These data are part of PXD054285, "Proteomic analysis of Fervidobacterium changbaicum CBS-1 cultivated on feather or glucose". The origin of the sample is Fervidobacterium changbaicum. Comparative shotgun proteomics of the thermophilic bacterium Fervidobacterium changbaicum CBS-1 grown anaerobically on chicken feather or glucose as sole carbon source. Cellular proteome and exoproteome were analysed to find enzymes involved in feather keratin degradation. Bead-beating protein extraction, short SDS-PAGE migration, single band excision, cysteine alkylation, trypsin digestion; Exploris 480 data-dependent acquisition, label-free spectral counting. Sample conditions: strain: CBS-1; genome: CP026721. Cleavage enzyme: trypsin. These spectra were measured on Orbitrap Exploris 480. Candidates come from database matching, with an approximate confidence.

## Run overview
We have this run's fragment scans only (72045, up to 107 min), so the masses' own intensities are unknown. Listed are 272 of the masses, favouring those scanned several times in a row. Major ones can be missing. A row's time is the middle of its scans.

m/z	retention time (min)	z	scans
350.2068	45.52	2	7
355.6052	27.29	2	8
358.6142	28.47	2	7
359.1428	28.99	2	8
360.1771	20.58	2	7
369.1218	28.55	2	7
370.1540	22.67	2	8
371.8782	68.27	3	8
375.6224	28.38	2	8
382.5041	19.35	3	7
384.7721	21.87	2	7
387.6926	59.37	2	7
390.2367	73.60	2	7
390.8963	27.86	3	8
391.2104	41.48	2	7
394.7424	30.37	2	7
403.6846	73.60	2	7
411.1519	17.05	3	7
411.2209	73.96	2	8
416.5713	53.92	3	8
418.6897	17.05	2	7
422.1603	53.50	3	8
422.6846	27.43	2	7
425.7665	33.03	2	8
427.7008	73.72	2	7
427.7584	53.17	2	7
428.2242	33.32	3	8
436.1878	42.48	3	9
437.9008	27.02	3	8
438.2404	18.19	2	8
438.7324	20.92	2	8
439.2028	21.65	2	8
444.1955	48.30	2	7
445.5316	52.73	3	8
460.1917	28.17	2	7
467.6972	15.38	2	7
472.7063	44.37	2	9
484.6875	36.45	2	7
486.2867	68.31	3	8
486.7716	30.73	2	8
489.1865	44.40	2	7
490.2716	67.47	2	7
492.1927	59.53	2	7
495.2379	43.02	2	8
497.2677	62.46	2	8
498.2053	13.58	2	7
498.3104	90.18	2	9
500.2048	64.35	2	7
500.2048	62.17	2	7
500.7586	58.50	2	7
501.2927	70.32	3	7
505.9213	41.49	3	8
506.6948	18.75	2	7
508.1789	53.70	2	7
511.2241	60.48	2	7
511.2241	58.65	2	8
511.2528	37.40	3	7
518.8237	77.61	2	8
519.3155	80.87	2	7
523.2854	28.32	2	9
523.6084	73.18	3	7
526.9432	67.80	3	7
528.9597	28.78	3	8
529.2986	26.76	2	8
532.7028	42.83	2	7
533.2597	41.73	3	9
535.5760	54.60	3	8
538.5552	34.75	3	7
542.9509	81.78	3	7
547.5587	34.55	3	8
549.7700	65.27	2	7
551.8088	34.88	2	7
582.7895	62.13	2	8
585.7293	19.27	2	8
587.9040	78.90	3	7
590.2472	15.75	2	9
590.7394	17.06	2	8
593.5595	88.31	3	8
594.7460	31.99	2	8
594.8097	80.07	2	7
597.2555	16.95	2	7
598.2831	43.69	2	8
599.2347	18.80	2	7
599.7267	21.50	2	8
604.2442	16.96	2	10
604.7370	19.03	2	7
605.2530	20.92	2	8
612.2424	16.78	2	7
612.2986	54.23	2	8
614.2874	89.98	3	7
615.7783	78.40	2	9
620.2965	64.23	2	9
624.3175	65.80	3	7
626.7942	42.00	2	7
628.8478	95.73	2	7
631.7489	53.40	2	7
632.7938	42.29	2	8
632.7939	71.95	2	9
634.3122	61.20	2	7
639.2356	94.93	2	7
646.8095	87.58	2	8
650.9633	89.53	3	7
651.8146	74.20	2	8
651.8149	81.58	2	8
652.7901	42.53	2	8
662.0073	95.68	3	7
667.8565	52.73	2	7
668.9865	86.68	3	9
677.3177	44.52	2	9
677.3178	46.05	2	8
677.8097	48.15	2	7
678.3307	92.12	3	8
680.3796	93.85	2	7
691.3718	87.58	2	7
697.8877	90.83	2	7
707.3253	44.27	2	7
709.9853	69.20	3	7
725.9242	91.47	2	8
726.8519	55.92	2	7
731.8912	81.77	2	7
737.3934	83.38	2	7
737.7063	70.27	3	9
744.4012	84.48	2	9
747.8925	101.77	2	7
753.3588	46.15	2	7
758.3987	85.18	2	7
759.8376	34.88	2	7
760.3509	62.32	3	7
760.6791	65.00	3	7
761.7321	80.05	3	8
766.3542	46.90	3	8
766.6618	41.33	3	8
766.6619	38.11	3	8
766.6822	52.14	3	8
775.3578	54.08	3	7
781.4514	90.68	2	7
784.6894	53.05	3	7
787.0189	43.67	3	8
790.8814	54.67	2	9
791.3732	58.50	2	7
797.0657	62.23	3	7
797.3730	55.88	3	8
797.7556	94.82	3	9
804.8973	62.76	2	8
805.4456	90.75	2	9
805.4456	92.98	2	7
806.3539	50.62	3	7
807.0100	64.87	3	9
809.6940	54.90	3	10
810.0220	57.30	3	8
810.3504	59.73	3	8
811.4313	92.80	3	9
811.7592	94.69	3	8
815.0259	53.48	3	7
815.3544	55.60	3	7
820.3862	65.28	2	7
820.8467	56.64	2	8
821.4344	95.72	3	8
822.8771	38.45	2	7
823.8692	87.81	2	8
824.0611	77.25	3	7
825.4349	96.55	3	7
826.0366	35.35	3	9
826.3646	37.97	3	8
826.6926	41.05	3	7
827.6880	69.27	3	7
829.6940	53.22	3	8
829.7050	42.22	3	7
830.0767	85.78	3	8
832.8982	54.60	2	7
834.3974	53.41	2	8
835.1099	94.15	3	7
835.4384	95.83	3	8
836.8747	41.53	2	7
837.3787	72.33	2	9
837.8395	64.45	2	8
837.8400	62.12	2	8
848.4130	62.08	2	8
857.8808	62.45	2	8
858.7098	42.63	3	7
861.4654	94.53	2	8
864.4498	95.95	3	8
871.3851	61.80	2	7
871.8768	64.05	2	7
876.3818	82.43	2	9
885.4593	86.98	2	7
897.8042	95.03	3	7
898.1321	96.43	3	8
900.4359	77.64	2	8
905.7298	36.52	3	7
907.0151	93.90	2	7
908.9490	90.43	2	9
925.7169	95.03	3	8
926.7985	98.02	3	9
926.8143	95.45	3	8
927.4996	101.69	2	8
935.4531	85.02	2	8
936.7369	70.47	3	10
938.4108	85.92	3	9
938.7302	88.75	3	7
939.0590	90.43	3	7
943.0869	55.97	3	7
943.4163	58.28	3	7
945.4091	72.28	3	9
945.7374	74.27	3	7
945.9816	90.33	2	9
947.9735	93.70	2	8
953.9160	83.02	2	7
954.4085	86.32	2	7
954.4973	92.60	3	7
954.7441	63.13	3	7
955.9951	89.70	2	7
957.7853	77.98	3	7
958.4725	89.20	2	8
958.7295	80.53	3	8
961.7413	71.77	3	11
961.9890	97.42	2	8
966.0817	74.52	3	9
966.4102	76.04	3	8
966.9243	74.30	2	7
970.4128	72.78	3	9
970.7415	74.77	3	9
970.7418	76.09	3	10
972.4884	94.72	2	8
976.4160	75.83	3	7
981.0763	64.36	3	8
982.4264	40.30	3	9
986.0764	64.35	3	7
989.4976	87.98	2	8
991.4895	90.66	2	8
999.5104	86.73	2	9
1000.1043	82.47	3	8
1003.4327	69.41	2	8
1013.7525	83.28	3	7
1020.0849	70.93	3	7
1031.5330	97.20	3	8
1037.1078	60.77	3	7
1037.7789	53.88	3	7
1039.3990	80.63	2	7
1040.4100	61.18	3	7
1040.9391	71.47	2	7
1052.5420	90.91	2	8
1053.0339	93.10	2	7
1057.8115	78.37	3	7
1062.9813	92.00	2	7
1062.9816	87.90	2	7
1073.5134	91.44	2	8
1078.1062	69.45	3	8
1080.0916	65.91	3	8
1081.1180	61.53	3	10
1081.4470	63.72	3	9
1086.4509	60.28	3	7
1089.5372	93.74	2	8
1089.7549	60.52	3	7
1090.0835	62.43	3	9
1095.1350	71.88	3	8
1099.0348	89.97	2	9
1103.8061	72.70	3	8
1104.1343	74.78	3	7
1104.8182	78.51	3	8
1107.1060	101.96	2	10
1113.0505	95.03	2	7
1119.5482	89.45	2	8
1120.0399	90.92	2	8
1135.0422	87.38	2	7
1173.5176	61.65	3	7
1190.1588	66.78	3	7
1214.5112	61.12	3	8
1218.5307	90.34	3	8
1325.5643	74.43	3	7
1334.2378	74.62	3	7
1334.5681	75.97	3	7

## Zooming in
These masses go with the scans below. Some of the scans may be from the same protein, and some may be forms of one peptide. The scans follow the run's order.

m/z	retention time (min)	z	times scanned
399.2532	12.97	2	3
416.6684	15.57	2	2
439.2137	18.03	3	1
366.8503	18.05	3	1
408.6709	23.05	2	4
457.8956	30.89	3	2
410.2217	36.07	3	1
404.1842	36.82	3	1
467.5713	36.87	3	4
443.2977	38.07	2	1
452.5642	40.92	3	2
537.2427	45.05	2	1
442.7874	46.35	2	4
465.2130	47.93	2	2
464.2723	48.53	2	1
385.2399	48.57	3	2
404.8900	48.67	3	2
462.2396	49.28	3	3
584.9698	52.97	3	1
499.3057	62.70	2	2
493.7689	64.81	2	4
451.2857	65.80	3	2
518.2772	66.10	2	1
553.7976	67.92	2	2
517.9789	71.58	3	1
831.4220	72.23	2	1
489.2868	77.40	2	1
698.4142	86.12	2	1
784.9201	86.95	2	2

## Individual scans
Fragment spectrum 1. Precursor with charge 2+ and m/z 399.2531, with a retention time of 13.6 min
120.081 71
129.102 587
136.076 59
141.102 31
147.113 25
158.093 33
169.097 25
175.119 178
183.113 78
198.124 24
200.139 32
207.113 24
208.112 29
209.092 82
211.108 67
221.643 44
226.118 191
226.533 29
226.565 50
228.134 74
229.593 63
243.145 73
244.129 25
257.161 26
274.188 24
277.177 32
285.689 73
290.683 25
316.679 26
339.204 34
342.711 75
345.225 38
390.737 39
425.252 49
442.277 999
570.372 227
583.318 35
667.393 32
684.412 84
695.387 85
Ions assigned:
| m/z | ion |
|---|---|
| 141.10 | internal-PA-CO |
| 158.09 | y1-NH3+ |
| 169.10 | internal-PA |
| 175.12 | y1+ |
| 200.14 | a2+ |
| 211.11 | b2-NH3+ |
| 221.64 | y4++ |
| 228.13 | b2+ |
| 243.15 | internal-NK |
| 257.16 | y2-NH3+ |
| 274.19 | y2+ |
| 277.18 | y5-NH3++ |
| 285.69 | y5++ |
| 339.20 | b3-NH3+ |
| 342.71 | y6++ |
| 345.23 | y3+ |
| 390.74 | parent-NH3++ |
| 425.25 | y4-NH3+ |
| 442.28 | y4+ |
| 570.37 | y5+ |
| 667.39 | y6-NH3+ |
| 684.41 | y6+ |
Likeliest peptide: LNKPAVR [50%]; or INKPAVR [50%]
The I/L forms fit the peaks equally well.

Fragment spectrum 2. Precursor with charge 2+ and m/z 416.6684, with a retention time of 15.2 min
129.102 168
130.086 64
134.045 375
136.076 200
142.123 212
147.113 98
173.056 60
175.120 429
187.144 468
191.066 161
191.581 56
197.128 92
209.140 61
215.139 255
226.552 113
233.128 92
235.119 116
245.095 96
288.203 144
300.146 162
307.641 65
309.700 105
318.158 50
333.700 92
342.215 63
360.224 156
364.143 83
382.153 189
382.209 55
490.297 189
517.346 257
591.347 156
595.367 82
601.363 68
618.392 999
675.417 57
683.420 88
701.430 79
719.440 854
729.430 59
Ions assigned:
| m/z | ion |
|---|---|
| 134.05 | y1+ |
| 136.08 | immonium Y |
| 173.06 | y2-H2O+ |
| 191.07 | y2+ |
| 235.12 | b2+ |
| 318.16 | b3-CH4SO+ |
| 364.14 | b3-H2O+ |
| 382.15 | b3+ |
Likeliest peptide: HPM[+15.9949]PYGD [95%]

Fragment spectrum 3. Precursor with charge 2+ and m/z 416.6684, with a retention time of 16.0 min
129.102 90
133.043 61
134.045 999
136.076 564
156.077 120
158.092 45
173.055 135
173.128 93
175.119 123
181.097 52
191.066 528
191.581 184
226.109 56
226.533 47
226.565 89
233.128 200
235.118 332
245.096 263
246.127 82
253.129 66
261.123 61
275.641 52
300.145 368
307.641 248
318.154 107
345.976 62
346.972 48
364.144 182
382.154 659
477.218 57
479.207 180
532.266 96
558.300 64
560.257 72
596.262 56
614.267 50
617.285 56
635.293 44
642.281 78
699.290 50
Same precursor as scan 2. Recurring here: that scan's b2+, b3+, y1+ and y2+.
Ions assigned:
| m/z | ion |
|---|---|
| 134.05 | y1+ |
| 136.08 | immonium Y |
| 173.06 | y2-H2O+ |
| 191.07 | y2+ |
| 233.13 | internal-PY-CO |
| 235.12 | b2+ |
| 245.10 | internal-PM[+15.9949] |
| 261.12 | internal-PY |
| 318.15 | b3-CH4SO+ |
| 364.14 | b3-H2O+ |
| 382.15 | b3+ |
| 479.21 | b4+ |
| 635.29 | b6-CH4SO+ |
| 699.29 | b6+ |
Likeliest peptide: HPM[+15.9949]PYGD [98%]

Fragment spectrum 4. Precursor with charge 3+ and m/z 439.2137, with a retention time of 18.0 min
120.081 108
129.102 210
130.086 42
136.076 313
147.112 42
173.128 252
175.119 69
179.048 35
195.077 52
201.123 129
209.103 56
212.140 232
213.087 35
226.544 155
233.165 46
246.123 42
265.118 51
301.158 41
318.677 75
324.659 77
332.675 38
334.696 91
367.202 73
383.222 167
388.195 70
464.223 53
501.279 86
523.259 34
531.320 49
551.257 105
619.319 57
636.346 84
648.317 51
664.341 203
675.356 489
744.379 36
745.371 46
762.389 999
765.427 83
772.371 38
Ions assigned:
| m/z | ion |
|---|---|
| 129.10 | y1-H2O+ |
| 130.09 | y1-NH3+ |
| 136.08 | immonium Y |
| 147.11 | y1+ |
| 334.70 | y5++ |
| 383.22 | y6++ |
| 531.32 | y4+ |
| 765.43 | y6+ |
Likeliest peptide: EEYEPHIDRK [90%]

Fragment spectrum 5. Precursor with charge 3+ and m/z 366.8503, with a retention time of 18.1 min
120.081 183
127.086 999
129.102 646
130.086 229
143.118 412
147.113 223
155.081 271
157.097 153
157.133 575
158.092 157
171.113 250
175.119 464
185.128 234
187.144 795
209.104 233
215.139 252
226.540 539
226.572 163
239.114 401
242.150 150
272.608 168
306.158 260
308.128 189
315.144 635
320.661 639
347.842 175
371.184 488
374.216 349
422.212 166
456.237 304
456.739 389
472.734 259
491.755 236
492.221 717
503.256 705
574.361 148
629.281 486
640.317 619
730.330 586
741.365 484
Ions assigned:
| m/z | ion |
|---|---|
| 127.09 | a2+ |
| 155.08 | b2+ |
| 158.09 | y1-NH3+ |
| 175.12 | y1+ |
| 306.16 | y2+ |
| 315.14 | y5++ |
| 347.84 | y9+++ |
| 422.21 | y7++ |
| 472.73 | y8++ |
| 492.22 | y4+ |
| 629.28 | y5+ |
| 730.33 | y6+ |
Likeliest peptide: GPTLTHGEMR [99%]

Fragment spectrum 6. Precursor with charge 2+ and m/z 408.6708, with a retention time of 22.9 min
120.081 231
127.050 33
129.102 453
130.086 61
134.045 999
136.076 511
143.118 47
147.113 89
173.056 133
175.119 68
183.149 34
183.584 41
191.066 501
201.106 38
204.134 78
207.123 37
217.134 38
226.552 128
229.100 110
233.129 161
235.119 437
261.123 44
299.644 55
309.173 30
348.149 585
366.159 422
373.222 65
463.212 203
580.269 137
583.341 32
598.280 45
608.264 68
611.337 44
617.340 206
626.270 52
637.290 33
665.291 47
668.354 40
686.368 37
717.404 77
Relative to scan 2, the neutral mass is about 16.00 Da lighter. Recurring here: scan 2's b2+, y1+ and y2+. Shifted by that mass: that scan's b3+ to 366.16.
Ions assigned:
| m/z | ion |
|---|---|
| 134.05 | y1+ |
| 136.08 | immonium Y |
| 173.06 | y2-H2O+ |
| 191.07 | y2+ |
| 201.11 | internal-PM-CO |
| 207.12 | a2+ |
| 229.10 | internal-PM |
| 233.13 | internal-PY-CO |
| 235.12 | b2+ |
| 261.12 | internal-PY |
| 348.15 | b3-H2O+ |
| 366.16 | b3+ |
| 463.21 | b4+ |
| 598.28 | a5+ |
| 608.26 | b5-H2O+ |
| 626.27 | b5+ |
| 665.29 | b6-H2O+ |
Likeliest peptide: HPMPYGD [95%]

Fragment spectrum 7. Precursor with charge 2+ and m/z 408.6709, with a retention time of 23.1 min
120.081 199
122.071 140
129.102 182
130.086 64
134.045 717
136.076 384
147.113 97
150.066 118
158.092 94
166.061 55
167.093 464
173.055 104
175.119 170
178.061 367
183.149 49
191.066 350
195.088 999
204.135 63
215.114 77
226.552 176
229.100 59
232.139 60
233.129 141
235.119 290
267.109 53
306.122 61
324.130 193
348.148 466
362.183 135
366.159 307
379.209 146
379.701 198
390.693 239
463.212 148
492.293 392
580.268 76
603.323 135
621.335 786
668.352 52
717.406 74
Same precursor as scan 6 and at about the same time. Shared peaks include scan 6's b2+, b3+, b4+, y1+ and y2+.
Ions assigned:
| m/z | ion |
|---|---|
| 134.05 | y1+ |
| 136.08 | immonium Y |
| 173.06 | y2-H2O+ |
| 191.07 | y2+ |
| 235.12 | b2+ |
| 348.15 | b3-H2O+ |
| 366.16 | b3+ |
| 463.21 | b4+ |
Likeliest peptide: HPMPYGD [95%]

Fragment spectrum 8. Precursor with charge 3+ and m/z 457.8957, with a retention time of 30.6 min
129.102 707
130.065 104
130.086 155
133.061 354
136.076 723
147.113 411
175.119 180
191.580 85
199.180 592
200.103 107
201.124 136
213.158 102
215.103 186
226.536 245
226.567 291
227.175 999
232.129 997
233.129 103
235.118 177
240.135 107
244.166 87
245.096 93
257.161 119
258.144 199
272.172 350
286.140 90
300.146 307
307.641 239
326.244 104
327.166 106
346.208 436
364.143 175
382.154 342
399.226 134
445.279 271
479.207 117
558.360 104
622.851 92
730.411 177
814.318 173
Compared with scan 2, the neutral mass is about 539.34 Da heavier. Recurring here: that scan's b2+ and b3+. Moved by the same mass: scan 2's y2+ to 730.41 (y7+ here).
Ions assigned:
| m/z | ion |
|---|---|
| 129.10 | y1-H2O+ |
| 130.09 | y1-NH3+ |
| 136.08 | immonium Y |
| 147.11 | y1+ |
| 191.58 | b3++ |
| 235.12 | b2+ |
| 257.16 | y2-H2O+ |
| 258.14 | y2-NH3+ |
| 286.14 | internal-GDL |
| 346.21 | y3+ |
| 364.14 | b3-H2O+ |
| 382.15 | b3+ |
| 399.23 | internal-DLVA |
| 445.28 | y4+ |
| 479.21 | b4+ |
| 558.36 | y5+ |
| 730.41 | y7+ |
| 814.32 | b7+ |
Likeliest peptide: HPM[+15.9949]PYGDLVAQK [99%]

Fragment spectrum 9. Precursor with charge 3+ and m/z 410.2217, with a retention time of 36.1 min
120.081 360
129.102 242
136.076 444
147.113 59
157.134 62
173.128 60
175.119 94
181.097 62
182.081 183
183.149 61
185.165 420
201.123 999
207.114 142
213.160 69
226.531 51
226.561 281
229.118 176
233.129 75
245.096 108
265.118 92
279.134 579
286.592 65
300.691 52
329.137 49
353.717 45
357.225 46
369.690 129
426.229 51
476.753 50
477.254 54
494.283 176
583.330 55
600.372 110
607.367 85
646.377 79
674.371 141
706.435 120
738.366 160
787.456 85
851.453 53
Ions assigned:
| m/z | ion |
|---|---|
| 136.08 | immonium Y |
| 182.08 | y1+ |
| 185.17 | a2+ |
| 213.16 | b2+ |
| 279.13 | y2+ |
| 353.72 | b6++ |
| 357.23 | internal-SIR |
| 494.28 | internal-SIRH |
| 706.44 | b6+ |
Likeliest peptide: VISIRHPM[+15.9949]PY [55%]

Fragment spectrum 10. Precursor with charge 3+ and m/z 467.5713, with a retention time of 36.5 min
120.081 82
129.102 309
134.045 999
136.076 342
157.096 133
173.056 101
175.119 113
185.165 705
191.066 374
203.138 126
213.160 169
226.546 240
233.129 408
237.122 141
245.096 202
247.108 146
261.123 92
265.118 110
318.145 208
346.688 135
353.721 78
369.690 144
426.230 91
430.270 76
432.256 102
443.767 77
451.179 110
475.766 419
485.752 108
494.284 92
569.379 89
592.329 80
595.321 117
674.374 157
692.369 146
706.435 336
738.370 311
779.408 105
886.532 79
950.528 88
Relative to scan 2, this peptide measures about 568.37 Da heavier. Recurring here: scan 2's y1+ and y2+. Moved by the same mass: scan 2's b3+ to 950.53 (b8+ here).
Ions assigned:
| m/z | ion |
|---|---|
| 134.05 | y1+ |
| 136.08 | immonium Y |
| 173.06 | y2-H2O+ |
| 185.17 | a2+ |
| 191.07 | y2+ |
| 213.16 | b2+ |
| 233.13 | internal-PY-CO |
| 245.10 | internal-PM[+15.9949] |
| 261.12 | internal-PY |
| 318.15 | internal-PYG |
| 353.72 | b6++ |
| 451.18 | y4+ |
| 475.77 | b8++ |
| 494.28 | internal-SIRH |
| 569.38 | b5+ |
| 706.44 | b6+ |
| 886.53 | b8-CH4SO+ |
| 950.53 | b8+ |
Likeliest peptide: VISIRHPM[+15.9949]PYGD [99%]

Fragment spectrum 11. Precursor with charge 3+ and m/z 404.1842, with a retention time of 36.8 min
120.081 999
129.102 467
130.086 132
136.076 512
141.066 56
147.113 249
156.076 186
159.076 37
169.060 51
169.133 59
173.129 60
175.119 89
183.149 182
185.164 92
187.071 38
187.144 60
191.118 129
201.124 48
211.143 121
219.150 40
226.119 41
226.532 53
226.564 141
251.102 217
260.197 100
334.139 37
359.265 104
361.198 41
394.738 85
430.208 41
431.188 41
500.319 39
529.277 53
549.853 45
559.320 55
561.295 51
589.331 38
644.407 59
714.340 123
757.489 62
Ions assigned: none made
Likeliest peptide: unknown

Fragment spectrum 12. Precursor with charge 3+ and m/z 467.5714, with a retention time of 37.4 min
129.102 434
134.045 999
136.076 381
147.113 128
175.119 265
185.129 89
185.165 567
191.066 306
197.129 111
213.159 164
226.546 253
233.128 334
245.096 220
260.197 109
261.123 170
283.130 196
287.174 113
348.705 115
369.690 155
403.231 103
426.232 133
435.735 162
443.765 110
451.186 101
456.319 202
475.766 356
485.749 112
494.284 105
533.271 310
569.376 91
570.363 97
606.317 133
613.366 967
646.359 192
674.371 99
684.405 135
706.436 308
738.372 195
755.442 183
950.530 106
The same precursor as scan 10. The peaks in common include scan 10's b2+, b5+, b6+, b8+, b8++, y1+, y2+ and y4+.
Ions assigned:
| m/z | ion |
|---|---|
| 134.05 | y1+ |
| 136.08 | immonium Y |
| 185.17 | a2+ |
| 191.07 | y2+ |
| 213.16 | b2+ |
| 451.19 | y4+ |
| 475.77 | b8++ |
| 494.28 | internal-SIRH |
| 569.38 | b5+ |
| 706.44 | b6+ |
| 950.53 | b8+ |
Likeliest peptide: VISIRHPM[+15.9949]PYGD [99%]

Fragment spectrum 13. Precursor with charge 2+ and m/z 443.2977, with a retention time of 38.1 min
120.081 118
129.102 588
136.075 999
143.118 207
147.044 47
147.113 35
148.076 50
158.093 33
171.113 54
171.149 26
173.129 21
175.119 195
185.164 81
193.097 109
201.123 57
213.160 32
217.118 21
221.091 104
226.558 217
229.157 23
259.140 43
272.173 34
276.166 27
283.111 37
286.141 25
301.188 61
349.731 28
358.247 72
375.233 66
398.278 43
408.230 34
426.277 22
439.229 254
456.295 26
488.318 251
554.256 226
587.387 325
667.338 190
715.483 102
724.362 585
Ions assigned:
| m/z | ion |
|---|---|
| 143.12 | a2+ |
| 158.09 | y1-NH3+ |
| 171.11 | b2+ |
| 175.12 | y1+ |
| 349.73 | y6-NH3++ |
| 358.25 | y6++ |
| 375.23 | y3+ |
| 398.28 | b4+ |
| 488.32 | y4+ |
| 587.39 | y5+ |
| 715.48 | y6+ |
Likeliest peptide: GLKVISIR [99%]

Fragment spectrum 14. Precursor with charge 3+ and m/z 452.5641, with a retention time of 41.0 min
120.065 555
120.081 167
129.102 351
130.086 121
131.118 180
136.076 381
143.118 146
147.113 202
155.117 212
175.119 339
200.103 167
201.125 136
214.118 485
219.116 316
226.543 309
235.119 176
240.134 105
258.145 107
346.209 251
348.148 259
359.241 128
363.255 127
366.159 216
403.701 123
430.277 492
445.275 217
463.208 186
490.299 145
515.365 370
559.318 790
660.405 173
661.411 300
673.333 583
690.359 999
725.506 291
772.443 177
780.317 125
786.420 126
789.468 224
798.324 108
Against scan 8, the neutral mass is about 15.99 Da lighter. The peaks in common include scan 8's b2+, y1+, y3+ and y4+. Moved by the same mass: that scan's b3+ to 366.16, b4+ to 463.21, b7+ to 798.32.
Ions assigned:
| m/z | ion |
|---|---|
| 129.10 | y1-H2O+ |
| 130.09 | y1-NH3+ |
| 136.08 | immonium Y |
| 147.11 | y1+ |
| 235.12 | b2+ |
| 258.15 | y2-NH3+ |
| 346.21 | y3+ |
| 348.15 | b3-H2O+ |
| 366.16 | b3+ |
| 445.28 | y4+ |
| 463.21 | b4+ |
| 780.32 | b7-H2O+ |
| 798.32 | b7+ |
Likeliest peptide: HPMPYGDLVAQK [99%]

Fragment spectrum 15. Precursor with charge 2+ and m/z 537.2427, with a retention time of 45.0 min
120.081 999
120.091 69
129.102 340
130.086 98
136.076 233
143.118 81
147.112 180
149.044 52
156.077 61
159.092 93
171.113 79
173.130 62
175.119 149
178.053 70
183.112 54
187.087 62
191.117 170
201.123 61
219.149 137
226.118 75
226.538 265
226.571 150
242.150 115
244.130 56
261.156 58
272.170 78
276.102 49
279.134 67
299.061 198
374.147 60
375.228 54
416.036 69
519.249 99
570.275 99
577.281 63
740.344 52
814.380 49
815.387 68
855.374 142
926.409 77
Ions assigned:
| m/z | ion |
|---|---|
| 120.08 | immonium F |
| 129.10 | y1-H2O+ |
| 130.09 | y1-NH3+ |
| 136.08 | immonium Y |
| 147.11 | y1+ |
| 191.12 | a2+ |
| 244.13 | y2-H2O+ |
| 375.23 | y3+ |
| 577.28 | y5+ |
| 740.34 | y6+ |
| 855.37 | y7+ |
| 926.41 | y8+ |
Likeliest peptide: FADYSDLDK [99%]

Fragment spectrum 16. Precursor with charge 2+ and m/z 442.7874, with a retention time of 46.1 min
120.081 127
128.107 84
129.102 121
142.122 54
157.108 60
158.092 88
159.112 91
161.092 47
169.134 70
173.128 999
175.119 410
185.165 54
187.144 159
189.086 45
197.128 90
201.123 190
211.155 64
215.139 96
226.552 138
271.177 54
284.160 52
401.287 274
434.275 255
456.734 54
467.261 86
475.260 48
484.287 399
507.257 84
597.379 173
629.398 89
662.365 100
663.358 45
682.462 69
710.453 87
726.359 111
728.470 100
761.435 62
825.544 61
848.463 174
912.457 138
Ions assigned:
| m/z | ion |
|---|---|
| 157.11 | y1-H2O+ |
| 158.09 | y1-NH3+ |
| 175.12 | y1+ |
| 271.18 | y2-NH3+ |
| 401.29 | y3+ |
| 434.28 | parent-NH3++ |
| 467.26 | b4-NH3+ |
| 484.29 | b4+ |
| 629.40 | y5+ |
| 682.46 | a6+ |
| 710.45 | b6+ |
| 728.47 | y6+ |
Likeliest peptide: RVLDILR [99%]

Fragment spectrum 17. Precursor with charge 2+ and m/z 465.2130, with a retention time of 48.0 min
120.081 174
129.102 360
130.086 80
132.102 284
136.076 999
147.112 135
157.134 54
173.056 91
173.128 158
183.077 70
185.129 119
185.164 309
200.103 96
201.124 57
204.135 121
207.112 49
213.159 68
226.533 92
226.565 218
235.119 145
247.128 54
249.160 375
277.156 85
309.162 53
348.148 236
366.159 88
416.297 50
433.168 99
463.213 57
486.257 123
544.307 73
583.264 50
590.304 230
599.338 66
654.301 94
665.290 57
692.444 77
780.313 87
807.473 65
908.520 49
Compared with scan 7, this peptide measures about 113.08 Da heavier. Shared peaks include scan 7's b2+, b3+ and b4+. Moved by the same mass: that scan's y1+ to 247.13 (y2+ here).
Ions assigned:
| m/z | ion |
|---|---|
| 132.10 | y1+ |
| 136.08 | immonium Y |
| 235.12 | b2+ |
| 247.13 | y2+ |
| 348.15 | b3-H2O+ |
| 366.16 | b3+ |
| 433.17 | internal-PYGD |
| 463.21 | b4+ |
| 665.29 | b6-H2O+ |
| 780.31 | b7-H2O+ |
Likeliest peptide: HPMPYGDL [98%]

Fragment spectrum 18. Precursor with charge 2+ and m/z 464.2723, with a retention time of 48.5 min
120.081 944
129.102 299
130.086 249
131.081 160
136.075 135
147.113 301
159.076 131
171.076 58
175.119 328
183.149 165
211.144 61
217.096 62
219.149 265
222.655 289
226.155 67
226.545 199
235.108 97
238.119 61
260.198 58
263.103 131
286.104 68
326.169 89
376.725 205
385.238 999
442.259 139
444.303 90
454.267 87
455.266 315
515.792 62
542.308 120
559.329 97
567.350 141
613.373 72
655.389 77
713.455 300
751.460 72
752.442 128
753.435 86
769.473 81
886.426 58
Ions assigned:
| m/z | ion |
|---|---|
| 131.08 | a2+ |
| 159.08 | b2+ |
| 175.12 | y1+ |
| 183.15 | internal-PI-CO |
| 211.14 | internal-PI |
| 238.12 | b3-H2O+ |
| 326.17 | internal-PID |
| 376.73 | y6-NH3++ |
| 385.24 | y6++ |
| 444.30 | y3+ |
| 455.27 | parent-H2O++ |
| 542.31 | y4-NH3+ |
| 559.33 | y4+ |
| 655.39 | y5-NH3+ |
| 751.46 | y6-H2O+ |
| 752.44 | y6-NH3+ |
| 769.47 | y6+ |
Likeliest peptide: GTPIDLRR [95%]

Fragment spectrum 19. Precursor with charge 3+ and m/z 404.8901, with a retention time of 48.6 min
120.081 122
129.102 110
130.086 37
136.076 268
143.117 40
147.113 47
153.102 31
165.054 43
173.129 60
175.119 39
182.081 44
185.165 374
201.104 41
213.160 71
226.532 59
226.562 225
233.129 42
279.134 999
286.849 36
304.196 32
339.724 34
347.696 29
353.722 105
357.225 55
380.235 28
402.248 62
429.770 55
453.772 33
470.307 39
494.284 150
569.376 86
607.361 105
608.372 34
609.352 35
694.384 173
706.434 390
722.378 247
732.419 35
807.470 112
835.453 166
Against scan 10, the neutral mass is about 188.04 Da lighter. Recurring here: that scan's b2+, b5+, b6+ and b6++.
Ions assigned:
| m/z | ion |
|---|---|
| 136.08 | immonium Y |
| 182.08 | y1+ |
| 185.17 | a2+ |
| 213.16 | b2+ |
| 279.13 | y2+ |
| 353.72 | b6++ |
| 357.23 | internal-SIR |
| 402.25 | b7++ |
| 470.31 | internal-ISIR |
| 494.28 | internal-SIRH |
| 569.38 | b5+ |
| 706.43 | b6+ |
Likeliest peptide: VISIRHPMPY [99%]

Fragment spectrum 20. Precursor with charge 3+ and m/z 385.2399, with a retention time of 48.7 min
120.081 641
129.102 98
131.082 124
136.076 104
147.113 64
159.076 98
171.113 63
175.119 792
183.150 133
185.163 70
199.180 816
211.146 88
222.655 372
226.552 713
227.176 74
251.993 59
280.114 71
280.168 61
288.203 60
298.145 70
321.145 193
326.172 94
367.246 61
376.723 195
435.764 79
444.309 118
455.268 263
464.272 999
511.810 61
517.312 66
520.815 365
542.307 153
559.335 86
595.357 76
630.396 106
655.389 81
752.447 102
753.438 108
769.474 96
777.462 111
Compared with scan 18, the neutral mass is about 226.17 Da heavier. The peaks in common include scan 18's y1+, y3+, y4+ and y6+.
Ions assigned:
| m/z | ion |
|---|---|
| 131.08 | internal-GT-CO |
| 159.08 | internal-GT |
| 171.11 | internal-IG |
| 175.12 | y1+ |
| 183.15 | internal-PI-CO |
| 199.18 | a2+ |
| 211.15 | internal-PI |
| 222.66 | y3++ |
| 227.18 | b2+ |
| 280.17 | y4++ |
| 326.17 | internal-PID |
| 376.72 | y6-NH3++ |
| 435.76 | y7++ |
| 444.31 | y3+ |
| 455.27 | y8-H2O++ |
| 464.27 | y8++ |
| 511.81 | y9-H2O++ |
| 520.82 | y9++ |
| 542.31 | y4-NH3+ |
| 559.34 | y4+ |
| 595.36 | internal-PIDLR |
| 655.39 | y5-NH3+ |
| 752.45 | y6-NH3+ |
| 769.47 | y6+ |
Likeliest peptide: IIGTPIDLRR [99%]

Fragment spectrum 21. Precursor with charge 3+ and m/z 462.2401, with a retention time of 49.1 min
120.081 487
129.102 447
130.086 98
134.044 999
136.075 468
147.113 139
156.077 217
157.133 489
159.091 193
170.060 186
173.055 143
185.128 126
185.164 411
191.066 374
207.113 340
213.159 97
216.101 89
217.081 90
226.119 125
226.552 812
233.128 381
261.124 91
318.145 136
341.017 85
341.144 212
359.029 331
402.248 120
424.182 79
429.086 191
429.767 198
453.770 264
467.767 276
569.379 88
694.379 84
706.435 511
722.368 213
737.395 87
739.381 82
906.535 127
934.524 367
Compared with scan 10, this peptide measures about 15.99 Da lighter. Recurring here: that scan's b2+, b5+, b6+, y1+ and y2+. Moved by the same mass, divided by the ion's charge: scan 10's b8+ to 934.52, b8++ to 467.77.
Ions assigned:
| m/z | ion |
|---|---|
| 134.04 | y1+ |
| 136.08 | immonium Y |
| 173.06 | y2-H2O+ |
| 185.16 | a2+ |
| 191.07 | y2+ |
| 213.16 | b2+ |
| 318.15 | internal-PYG |
| 402.25 | b7++ |
| 467.77 | b8++ |
| 569.38 | b5+ |
| 706.44 | b6+ |
| 906.54 | a8+ |
| 934.52 | b8+ |
Likeliest peptide: VISIRHPMPYGD [99%]

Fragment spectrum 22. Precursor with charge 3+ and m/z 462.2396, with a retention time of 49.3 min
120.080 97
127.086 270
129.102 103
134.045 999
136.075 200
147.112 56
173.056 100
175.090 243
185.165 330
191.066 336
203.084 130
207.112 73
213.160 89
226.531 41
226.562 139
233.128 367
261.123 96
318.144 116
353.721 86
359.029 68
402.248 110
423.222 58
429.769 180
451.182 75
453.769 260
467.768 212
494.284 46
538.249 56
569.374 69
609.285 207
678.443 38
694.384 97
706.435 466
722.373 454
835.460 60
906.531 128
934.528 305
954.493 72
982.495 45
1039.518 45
Same precursor as scan 21 and at about the same time. The peaks in common include that scan's b2+, b5+, b6+, b7++, b8+, b8++, y1+ and y2+.
Ions assigned:
| m/z | ion |
|---|---|
| 134.05 | y1+ |
| 136.08 | immonium Y |
| 173.06 | y2-H2O+ |
| 185.17 | a2+ |
| 191.07 | y2+ |
| 213.16 | b2+ |
| 233.13 | internal-PY-CO |
| 261.12 | internal-PY |
| 318.14 | internal-PYG |
| 353.72 | b6++ |
| 402.25 | b7++ |
| 451.18 | y4+ |
| 467.77 | b8++ |
| 494.28 | internal-SIRH |
| 569.37 | b5+ |
| 678.44 | a6+ |
| 706.44 | b6+ |
| 906.53 | a8+ |
| 934.53 | b8+ |
Likeliest peptide: VISIRHPMPYGD [99%]

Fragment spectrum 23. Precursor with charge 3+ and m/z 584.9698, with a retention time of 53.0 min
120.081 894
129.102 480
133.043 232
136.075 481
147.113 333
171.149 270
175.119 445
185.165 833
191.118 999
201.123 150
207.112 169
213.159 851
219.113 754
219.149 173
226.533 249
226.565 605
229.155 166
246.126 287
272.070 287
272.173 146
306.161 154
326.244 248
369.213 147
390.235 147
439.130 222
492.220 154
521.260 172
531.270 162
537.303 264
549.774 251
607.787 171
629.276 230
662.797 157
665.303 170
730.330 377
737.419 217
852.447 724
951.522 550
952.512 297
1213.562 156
Compared with scan 5, this peptide measures about 654.36 Da heavier. Shared peaks include that scan's y1+, y2+, y4+, y5+ and y6+.
Ions assigned:
| m/z | ion |
|---|---|
| 175.12 | y1+ |
| 185.17 | a2+ |
| 213.16 | b2+ |
| 306.16 | y2+ |
| 369.21 | internal-GPTL |
| 492.22 | y4+ |
| 521.26 | y9++ |
| 549.77 | y10++ |
| 629.28 | y5+ |
| 662.80 | y12-H2O++ |
| 730.33 | y6+ |
| 1213.56 | y11+ |
Likeliest peptide: VLVVEDGPTLTHGEMR [99%]

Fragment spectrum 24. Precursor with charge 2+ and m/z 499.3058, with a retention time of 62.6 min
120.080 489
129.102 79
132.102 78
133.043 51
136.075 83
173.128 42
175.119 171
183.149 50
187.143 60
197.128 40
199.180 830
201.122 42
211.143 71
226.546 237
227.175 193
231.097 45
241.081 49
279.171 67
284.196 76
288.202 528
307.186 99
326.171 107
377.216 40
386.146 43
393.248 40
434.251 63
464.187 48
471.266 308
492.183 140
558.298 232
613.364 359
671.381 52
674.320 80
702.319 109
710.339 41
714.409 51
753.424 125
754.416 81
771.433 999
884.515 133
Against scan 20, this peptide measures about 156.10 Da lighter. Shared peaks include scan 20's b2+ and y1+. Moved by the same mass: scan 20's y3+ to 288.20 (y2+ here), y6+ to 613.36 (y5+ here).
Ions assigned:
| m/z | ion |
|---|---|
| 175.12 | y1+ |
| 183.15 | internal-PI-CO |
| 199.18 | a2+ |
| 211.14 | internal-PI |
| 227.18 | b2+ |
| 284.20 | b3+ |
| 288.20 | y2+ |
| 307.19 | y5++ |
| 326.17 | internal-PID |
| 377.22 | y7-H2O++ |
| 434.25 | y8-NH3++ |
| 613.36 | y5+ |
| 714.41 | y6+ |
| 753.42 | y7-H2O+ |
| 771.43 | y7+ |
| 884.52 | y8+ |
Likeliest peptide: IIGTPIDLR [99%]

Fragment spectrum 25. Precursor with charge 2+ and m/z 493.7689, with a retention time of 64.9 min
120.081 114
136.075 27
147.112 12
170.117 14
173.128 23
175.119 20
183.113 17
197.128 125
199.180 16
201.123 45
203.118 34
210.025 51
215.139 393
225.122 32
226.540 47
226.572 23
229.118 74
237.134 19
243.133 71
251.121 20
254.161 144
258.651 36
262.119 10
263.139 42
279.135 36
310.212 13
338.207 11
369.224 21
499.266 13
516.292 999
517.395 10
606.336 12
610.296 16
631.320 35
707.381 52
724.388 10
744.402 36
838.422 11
Ions assigned:
| m/z | ion |
|---|---|
| 120.08 | immonium F |
| 201.12 | internal-ID-CO |
| 215.14 | a2+ |
| 225.12 | b2-H2O+ |
| 229.12 | internal-ID |
| 243.13 | b2+ |
| 254.16 | internal-PR |
| 258.65 | y4++ |
| 263.14 | y2+ |
| 338.21 | b3-H2O+ |
| 499.27 | y4-NH3+ |
| 516.29 | y4+ |
| 631.32 | y5+ |
| 724.39 | b6+ |
| 744.40 | y6+ |
Likeliest peptide: EIIDPRPF [95%]

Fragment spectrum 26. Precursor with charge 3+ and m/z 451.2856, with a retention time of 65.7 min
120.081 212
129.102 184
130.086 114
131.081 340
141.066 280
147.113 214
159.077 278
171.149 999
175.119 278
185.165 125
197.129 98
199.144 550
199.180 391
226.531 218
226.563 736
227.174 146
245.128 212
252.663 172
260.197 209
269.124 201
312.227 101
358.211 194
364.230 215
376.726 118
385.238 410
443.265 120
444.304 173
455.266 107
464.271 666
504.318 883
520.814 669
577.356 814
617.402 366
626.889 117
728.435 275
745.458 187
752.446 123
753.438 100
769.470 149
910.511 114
Against scan 20, the neutral mass is about 198.14 Da heavier. The peaks in common include that scan's y1+, y3+, y6+, y8++ and y9++.
Ions assigned:
| m/z | ion |
|---|---|
| 131.08 | internal-GT-CO |
| 141.07 | internal-GT-H2O |
| 159.08 | internal-GT |
| 171.15 | a2+ |
| 175.12 | y1+ |
| 199.14 | b2+ |
| 199.18 | internal-II-CO |
| 227.17 | internal-II |
| 312.23 | b3+ |
| 376.73 | y6-NH3++ |
| 385.24 | y6++ |
| 444.30 | y3+ |
| 455.27 | y8-H2O++ |
| 464.27 | y8++ |
| 520.81 | y9++ |
| 577.36 | y10++ |
| 626.89 | y11++ |
| 752.45 | y6-NH3+ |
| 769.47 | y6+ |
| 910.51 | y8-NH3+ |
Likeliest peptide: VVIIGTPIDLRR [99%]

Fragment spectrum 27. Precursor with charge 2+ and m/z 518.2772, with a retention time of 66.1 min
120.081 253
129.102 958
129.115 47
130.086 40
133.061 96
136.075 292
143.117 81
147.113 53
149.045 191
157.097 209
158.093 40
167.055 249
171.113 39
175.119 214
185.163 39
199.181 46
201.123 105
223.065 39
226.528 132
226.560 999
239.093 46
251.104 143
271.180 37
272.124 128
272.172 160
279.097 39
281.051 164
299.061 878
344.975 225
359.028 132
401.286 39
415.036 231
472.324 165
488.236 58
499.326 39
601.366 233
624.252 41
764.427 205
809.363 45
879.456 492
Ions assigned:
| m/z | ion |
|---|---|
| 129.10 | a2+ |
| 129.12 | immonium R |
| 136.08 | immonium Y |
| 157.10 | b2+ |
| 158.09 | y1-NH3+ |
| 175.12 | y1+ |
| 271.18 | y2-NH3+ |
| 272.12 | b3+ |
| 401.29 | y3+ |
| 472.32 | y4+ |
| 601.37 | y5+ |
| 764.43 | y6+ |
| 879.46 | y7+ |
Likeliest peptide: GVDYEAILR [99%]

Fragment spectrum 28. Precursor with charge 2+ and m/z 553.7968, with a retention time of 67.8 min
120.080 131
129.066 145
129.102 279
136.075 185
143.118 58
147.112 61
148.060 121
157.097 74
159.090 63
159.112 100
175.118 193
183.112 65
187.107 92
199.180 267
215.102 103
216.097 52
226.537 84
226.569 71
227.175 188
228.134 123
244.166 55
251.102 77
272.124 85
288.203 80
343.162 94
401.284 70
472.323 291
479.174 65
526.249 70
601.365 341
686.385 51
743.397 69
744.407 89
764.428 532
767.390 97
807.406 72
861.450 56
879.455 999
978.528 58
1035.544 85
Compared with scan 27, the neutral mass is about 71.04 Da heavier. Recurring here: scan 27's y1+, y3+, y4+, y5+, y6+ and y7+. Shifted by that mass: that scan's b2+ to 228.13 (b3+ here), b3+ to 343.16 (b4+ here).
Ions assigned:
| m/z | ion |
|---|---|
| 129.07 | b2+ |
| 129.10 | internal-GV-CO |
| 136.08 | immonium Y |
| 157.10 | internal-GV |
| 175.12 | y1+ |
| 187.11 | internal-VD-CO |
| 199.18 | internal-IL-CO |
| 215.10 | internal-VD |
| 227.18 | internal-IL |
| 228.13 | b3+ |
| 272.12 | internal-GVD |
| 288.20 | y2+ |
| 343.16 | b4+ |
| 401.28 | y3+ |
| 472.32 | y4+ |
| 479.17 | internal-DYEA |
| 601.37 | y5+ |
| 764.43 | y6+ |
| 861.45 | y7-H2O+ |
| 879.46 | y7+ |
| 978.53 | y8+ |
| 1035.54 | y9+ |
Likeliest peptide: AGVDYEAILR [99%]

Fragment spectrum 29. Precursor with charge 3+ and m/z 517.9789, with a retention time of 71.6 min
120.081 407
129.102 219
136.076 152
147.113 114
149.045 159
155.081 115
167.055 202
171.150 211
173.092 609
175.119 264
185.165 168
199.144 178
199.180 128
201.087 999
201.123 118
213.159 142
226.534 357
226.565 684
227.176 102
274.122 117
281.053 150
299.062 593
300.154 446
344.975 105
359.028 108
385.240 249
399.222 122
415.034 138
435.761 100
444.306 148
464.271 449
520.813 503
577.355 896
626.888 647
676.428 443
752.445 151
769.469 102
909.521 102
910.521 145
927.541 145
Relative to scan 26, this peptide measures about 200.08 Da heavier. Shared peaks include that scan's y1+, y3+, y6+, y6++, y8++, y9++, y10++ and y11++. Moved by the same mass: scan 26's b2+ to 399.22 (b4+ here).
Ions assigned:
| m/z | ion |
|---|---|
| 171.15 | internal-VV-CO |
| 173.09 | a2+ |
| 175.12 | y1+ |
| 185.17 | internal-VI-CO |
| 199.14 | internal-VV |
| 199.18 | internal-II-CO |
| 201.09 | b2+ |
| 213.16 | internal-VI |
| 227.18 | internal-II |
| 300.15 | b3+ |
| 385.24 | y6++ |
| 399.22 | b4+ |
| 435.76 | y7++ |
| 444.31 | y3+ |
| 464.27 | y8++ |
| 520.81 | y9++ |
| 577.36 | y10++ |
| 626.89 | y11++ |
| 676.43 | y12++ |
| 752.45 | y6-NH3+ |
| 769.47 | y6+ |
| 909.52 | y8-H2O+ |
| 910.52 | y8-NH3+ |
| 927.54 | y8+ |
Likeliest peptide: AEVVIIGTPIDLRR [99%]

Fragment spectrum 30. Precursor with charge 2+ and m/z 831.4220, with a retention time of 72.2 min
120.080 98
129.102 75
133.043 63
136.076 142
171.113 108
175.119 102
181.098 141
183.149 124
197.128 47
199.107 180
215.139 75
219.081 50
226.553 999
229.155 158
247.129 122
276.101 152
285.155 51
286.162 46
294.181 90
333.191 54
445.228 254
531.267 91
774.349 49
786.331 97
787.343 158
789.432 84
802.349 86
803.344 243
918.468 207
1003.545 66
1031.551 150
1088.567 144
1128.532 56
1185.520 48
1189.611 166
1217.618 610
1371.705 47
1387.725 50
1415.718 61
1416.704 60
Ions assigned:
| m/z | ion |
|---|---|
| 136.08 | immonium Y |
| 247.13 | y2+ |
| 445.23 | y4+ |
| 789.43 | b6+ |
| 918.47 | b7+ |
| 1031.55 | b8+ |
| 1088.57 | b9+ |
| 1217.62 | b10+ |
| 1387.73 | a12+ |
| 1415.72 | b12+ |
Likeliest peptide: VRYELQEIGEPTLD [90%]

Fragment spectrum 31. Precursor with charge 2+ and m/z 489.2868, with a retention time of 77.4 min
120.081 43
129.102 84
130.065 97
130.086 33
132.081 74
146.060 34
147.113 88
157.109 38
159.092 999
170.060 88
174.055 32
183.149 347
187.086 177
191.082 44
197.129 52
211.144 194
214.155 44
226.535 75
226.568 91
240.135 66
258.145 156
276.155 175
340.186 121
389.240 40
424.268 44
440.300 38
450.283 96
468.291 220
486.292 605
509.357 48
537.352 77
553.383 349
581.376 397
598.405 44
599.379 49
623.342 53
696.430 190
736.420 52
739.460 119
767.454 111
Ions assigned:
| m/z | ion |
|---|---|
| 120.08 | immonium F |
| 129.10 | y1-H2O+ |
| 130.09 | y1-NH3+ |
| 147.11 | y1+ |
| 214.16 | a2+ |
| 623.34 | y5+ |
| 736.42 | y6+ |
Likeliest peptide: QILTDFLK [65%]

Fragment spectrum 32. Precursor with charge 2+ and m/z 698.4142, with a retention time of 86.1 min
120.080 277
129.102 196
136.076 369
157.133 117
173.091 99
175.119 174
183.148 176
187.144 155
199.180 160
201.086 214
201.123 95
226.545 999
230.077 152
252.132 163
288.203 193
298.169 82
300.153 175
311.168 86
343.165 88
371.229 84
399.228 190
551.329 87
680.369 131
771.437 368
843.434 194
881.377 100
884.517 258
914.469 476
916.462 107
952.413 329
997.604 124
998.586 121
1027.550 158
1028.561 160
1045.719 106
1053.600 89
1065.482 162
Against scan 29, the neutral mass is about 156.10 Da lighter. Recurring here: scan 29's b2+, b3+, b4+ and y1+. Moved by the same mass: scan 29's y3+ to 288.20 (y2+ here), y8+ to 771.44 (y7+ here).
Ions assigned:
| m/z | ion |
|---|---|
| 173.09 | a2+ |
| 175.12 | y1+ |
| 201.09 | b2+ |
| 288.20 | y2+ |
| 300.15 | b3+ |
| 371.23 | a4+ |
| 399.23 | b4+ |
| 771.44 | y7+ |
| 884.52 | y8+ |
| 997.60 | y9+ |
Likeliest peptide: AEVVIIGTPIDLR [99%]

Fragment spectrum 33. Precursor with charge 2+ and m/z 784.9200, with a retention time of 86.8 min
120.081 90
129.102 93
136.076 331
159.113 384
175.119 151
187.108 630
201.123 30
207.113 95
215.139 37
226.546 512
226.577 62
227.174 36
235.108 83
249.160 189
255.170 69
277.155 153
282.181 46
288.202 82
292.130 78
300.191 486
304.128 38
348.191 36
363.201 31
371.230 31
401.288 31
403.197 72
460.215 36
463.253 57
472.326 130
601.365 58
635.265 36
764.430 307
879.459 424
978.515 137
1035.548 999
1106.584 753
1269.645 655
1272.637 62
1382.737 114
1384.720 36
Against scan 28, this peptide measures about 462.25 Da heavier. Shared peaks include that scan's y2+, y3+, y4+, y5+, y6+, y7+, y8+ and y9+.
Ions assigned:
| m/z | ion |
|---|---|
| 136.08 | immonium Y |
| 159.11 | a2+ |
| 175.12 | y1+ |
| 187.11 | b2+ |
| 207.11 | internal-YA-CO |
| 227.17 | internal-IL |
| 235.11 | internal-YA |
| 249.16 | internal-IY-CO |
| 277.16 | internal-IY |
| 282.18 | b3-H2O+ |
| 288.20 | y2+ |
| 292.13 | internal-YAG |
| 300.19 | b3+ |
| 348.19 | internal-IYA |
| 401.29 | y3+ |
| 463.25 | b4+ |
| 472.33 | y4+ |
| 601.37 | y5+ |
| 764.43 | y6+ |
| 879.46 | y7+ |
| 978.52 | y8+ |
| 1035.55 | y9+ |
| 1106.58 | y10+ |
| 1269.65 | y11+ |
| 1382.74 | y12+ |
Likeliest peptide: SVIYAGVDYEAILR [99%]

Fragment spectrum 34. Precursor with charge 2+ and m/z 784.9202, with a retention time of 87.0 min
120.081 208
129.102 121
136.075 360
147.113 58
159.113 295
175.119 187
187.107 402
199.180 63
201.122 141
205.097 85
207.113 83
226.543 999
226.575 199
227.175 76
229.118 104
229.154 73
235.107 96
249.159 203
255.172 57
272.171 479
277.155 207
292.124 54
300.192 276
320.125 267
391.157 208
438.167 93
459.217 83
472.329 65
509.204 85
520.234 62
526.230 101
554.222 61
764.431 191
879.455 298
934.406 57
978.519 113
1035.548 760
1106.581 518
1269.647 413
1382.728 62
The same precursor as scan 33 and at about the same time. The peaks in common include that scan's y1+, y6+, y7+, y8+, y9+, y10+, y11+ and y12+.
Ions assigned:
| m/z | ion |
|---|---|
| 136.08 | immonium Y |
| 159.11 | a2+ |
| 175.12 | y1+ |
| 187.11 | b2+ |
| 199.18 | internal-IL-CO |
| 207.11 | internal-YA-CO |
| 227.18 | internal-IL |
| 235.11 | internal-YA |
| 249.16 | internal-IY-CO |
| 277.16 | internal-IY |
| 300.19 | b3+ |
| 764.43 | y6+ |
| 879.46 | y7+ |
| 978.52 | y8+ |
| 1035.55 | y9+ |
| 1106.58 | y10+ |
| 1269.65 | y11+ |
| 1382.73 | y12+ |
Likeliest peptide: SVIYAGVDYEAILR [99%]

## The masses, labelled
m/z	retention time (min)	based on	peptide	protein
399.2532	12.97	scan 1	LNKPAVR (I or L uncertain)	GTPase (A0ABX5QQP5)
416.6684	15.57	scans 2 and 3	HPM[+15.9949]PYGD	GTPase (A0ABX5QQP5)
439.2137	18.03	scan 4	EEYEPHIDRK	GTPase (A0ABX5QQP5)
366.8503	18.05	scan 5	GPTLTHGEMR	GTPase (A0ABX5QQP5)
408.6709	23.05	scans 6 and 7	HPMPYGD	GTPase (A0ABX5QQP5)
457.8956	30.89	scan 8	HPM[+15.9949]PYGDLVAQK	GTPase (A0ABX5QQP5)
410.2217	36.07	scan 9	VISIRHPM[+15.9949]PY (uncertain)	GTPase (A0ABX5QQP5), if the peptide is right
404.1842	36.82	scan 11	not assigned	-
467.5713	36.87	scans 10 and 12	VISIRHPM[+15.9949]PYGD	GTPase (A0ABX5QQP5)
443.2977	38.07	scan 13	GLKVISIR	GTPase (A0ABX5QQP5)
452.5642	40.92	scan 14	HPMPYGDLVAQK	GTPase (A0ABX5QQP5)
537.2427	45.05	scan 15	FADYSDLDK	GTPase (A0ABX5QQP5)
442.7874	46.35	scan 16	RVLDILR	GTPase (A0ABX5QQP5)
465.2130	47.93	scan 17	HPMPYGDL	GTPase (A0ABX5QQP5)
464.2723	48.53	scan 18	GTPIDLRR	GTPase (A0ABX5QQP5)
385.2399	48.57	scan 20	IIGTPIDLRR	GTPase (A0ABX5QQP5)
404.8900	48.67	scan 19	VISIRHPMPY	GTPase (A0ABX5QQP5)
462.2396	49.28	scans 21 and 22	VISIRHPMPYGD	GTPase (A0ABX5QQP5)
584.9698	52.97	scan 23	VLVVEDGPTLTHGEMR	GTPase (A0ABX5QQP5)
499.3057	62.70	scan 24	IIGTPIDLR	GTPase (A0ABX5QQP5)
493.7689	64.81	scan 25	EIIDPRPF	GTPase (A0ABX5QQP5)
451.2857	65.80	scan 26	VVIIGTPIDLRR	GTPase (A0ABX5QQP5)
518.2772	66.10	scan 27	GVDYEAILR	GTPase (A0ABX5QQP5)
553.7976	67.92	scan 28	AGVDYEAILR	GTPase (A0ABX5QQP5)
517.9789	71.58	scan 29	AEVVIIGTPIDLRR	GTPase (A0ABX5QQP5)
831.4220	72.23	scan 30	VRYELQEIGEPTLD	GTPase (A0ABX5QQP5)
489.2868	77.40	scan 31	QILTDFLK (uncertain)	GTPase (A0ABX5QQP5), if the peptide is right
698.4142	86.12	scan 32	AEVVIIGTPIDLR	GTPase (A0ABX5QQP5)
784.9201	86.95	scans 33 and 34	SVIYAGVDYEAILR	GTPase (A0ABX5QQP5)

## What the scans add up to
- Scans 1, 2, 3, 4, 5, 6, 7, 8, 10, 12, 13, 14, 15, 16, 17, 18, 19, 20, 21, 22, 23, 24, 25, 26, 27, 28, 29, 30, 32, 33 and 34: 23 peptides of GTPase (CBS1_02390, A0ABX5QQP5). These scans cover residues 142-148, 151-170, 174-182, 191-214, 318-333, 348-355, 396-409 and 413-433 of its 447 residues. Scans 9 and 31 may belong here too.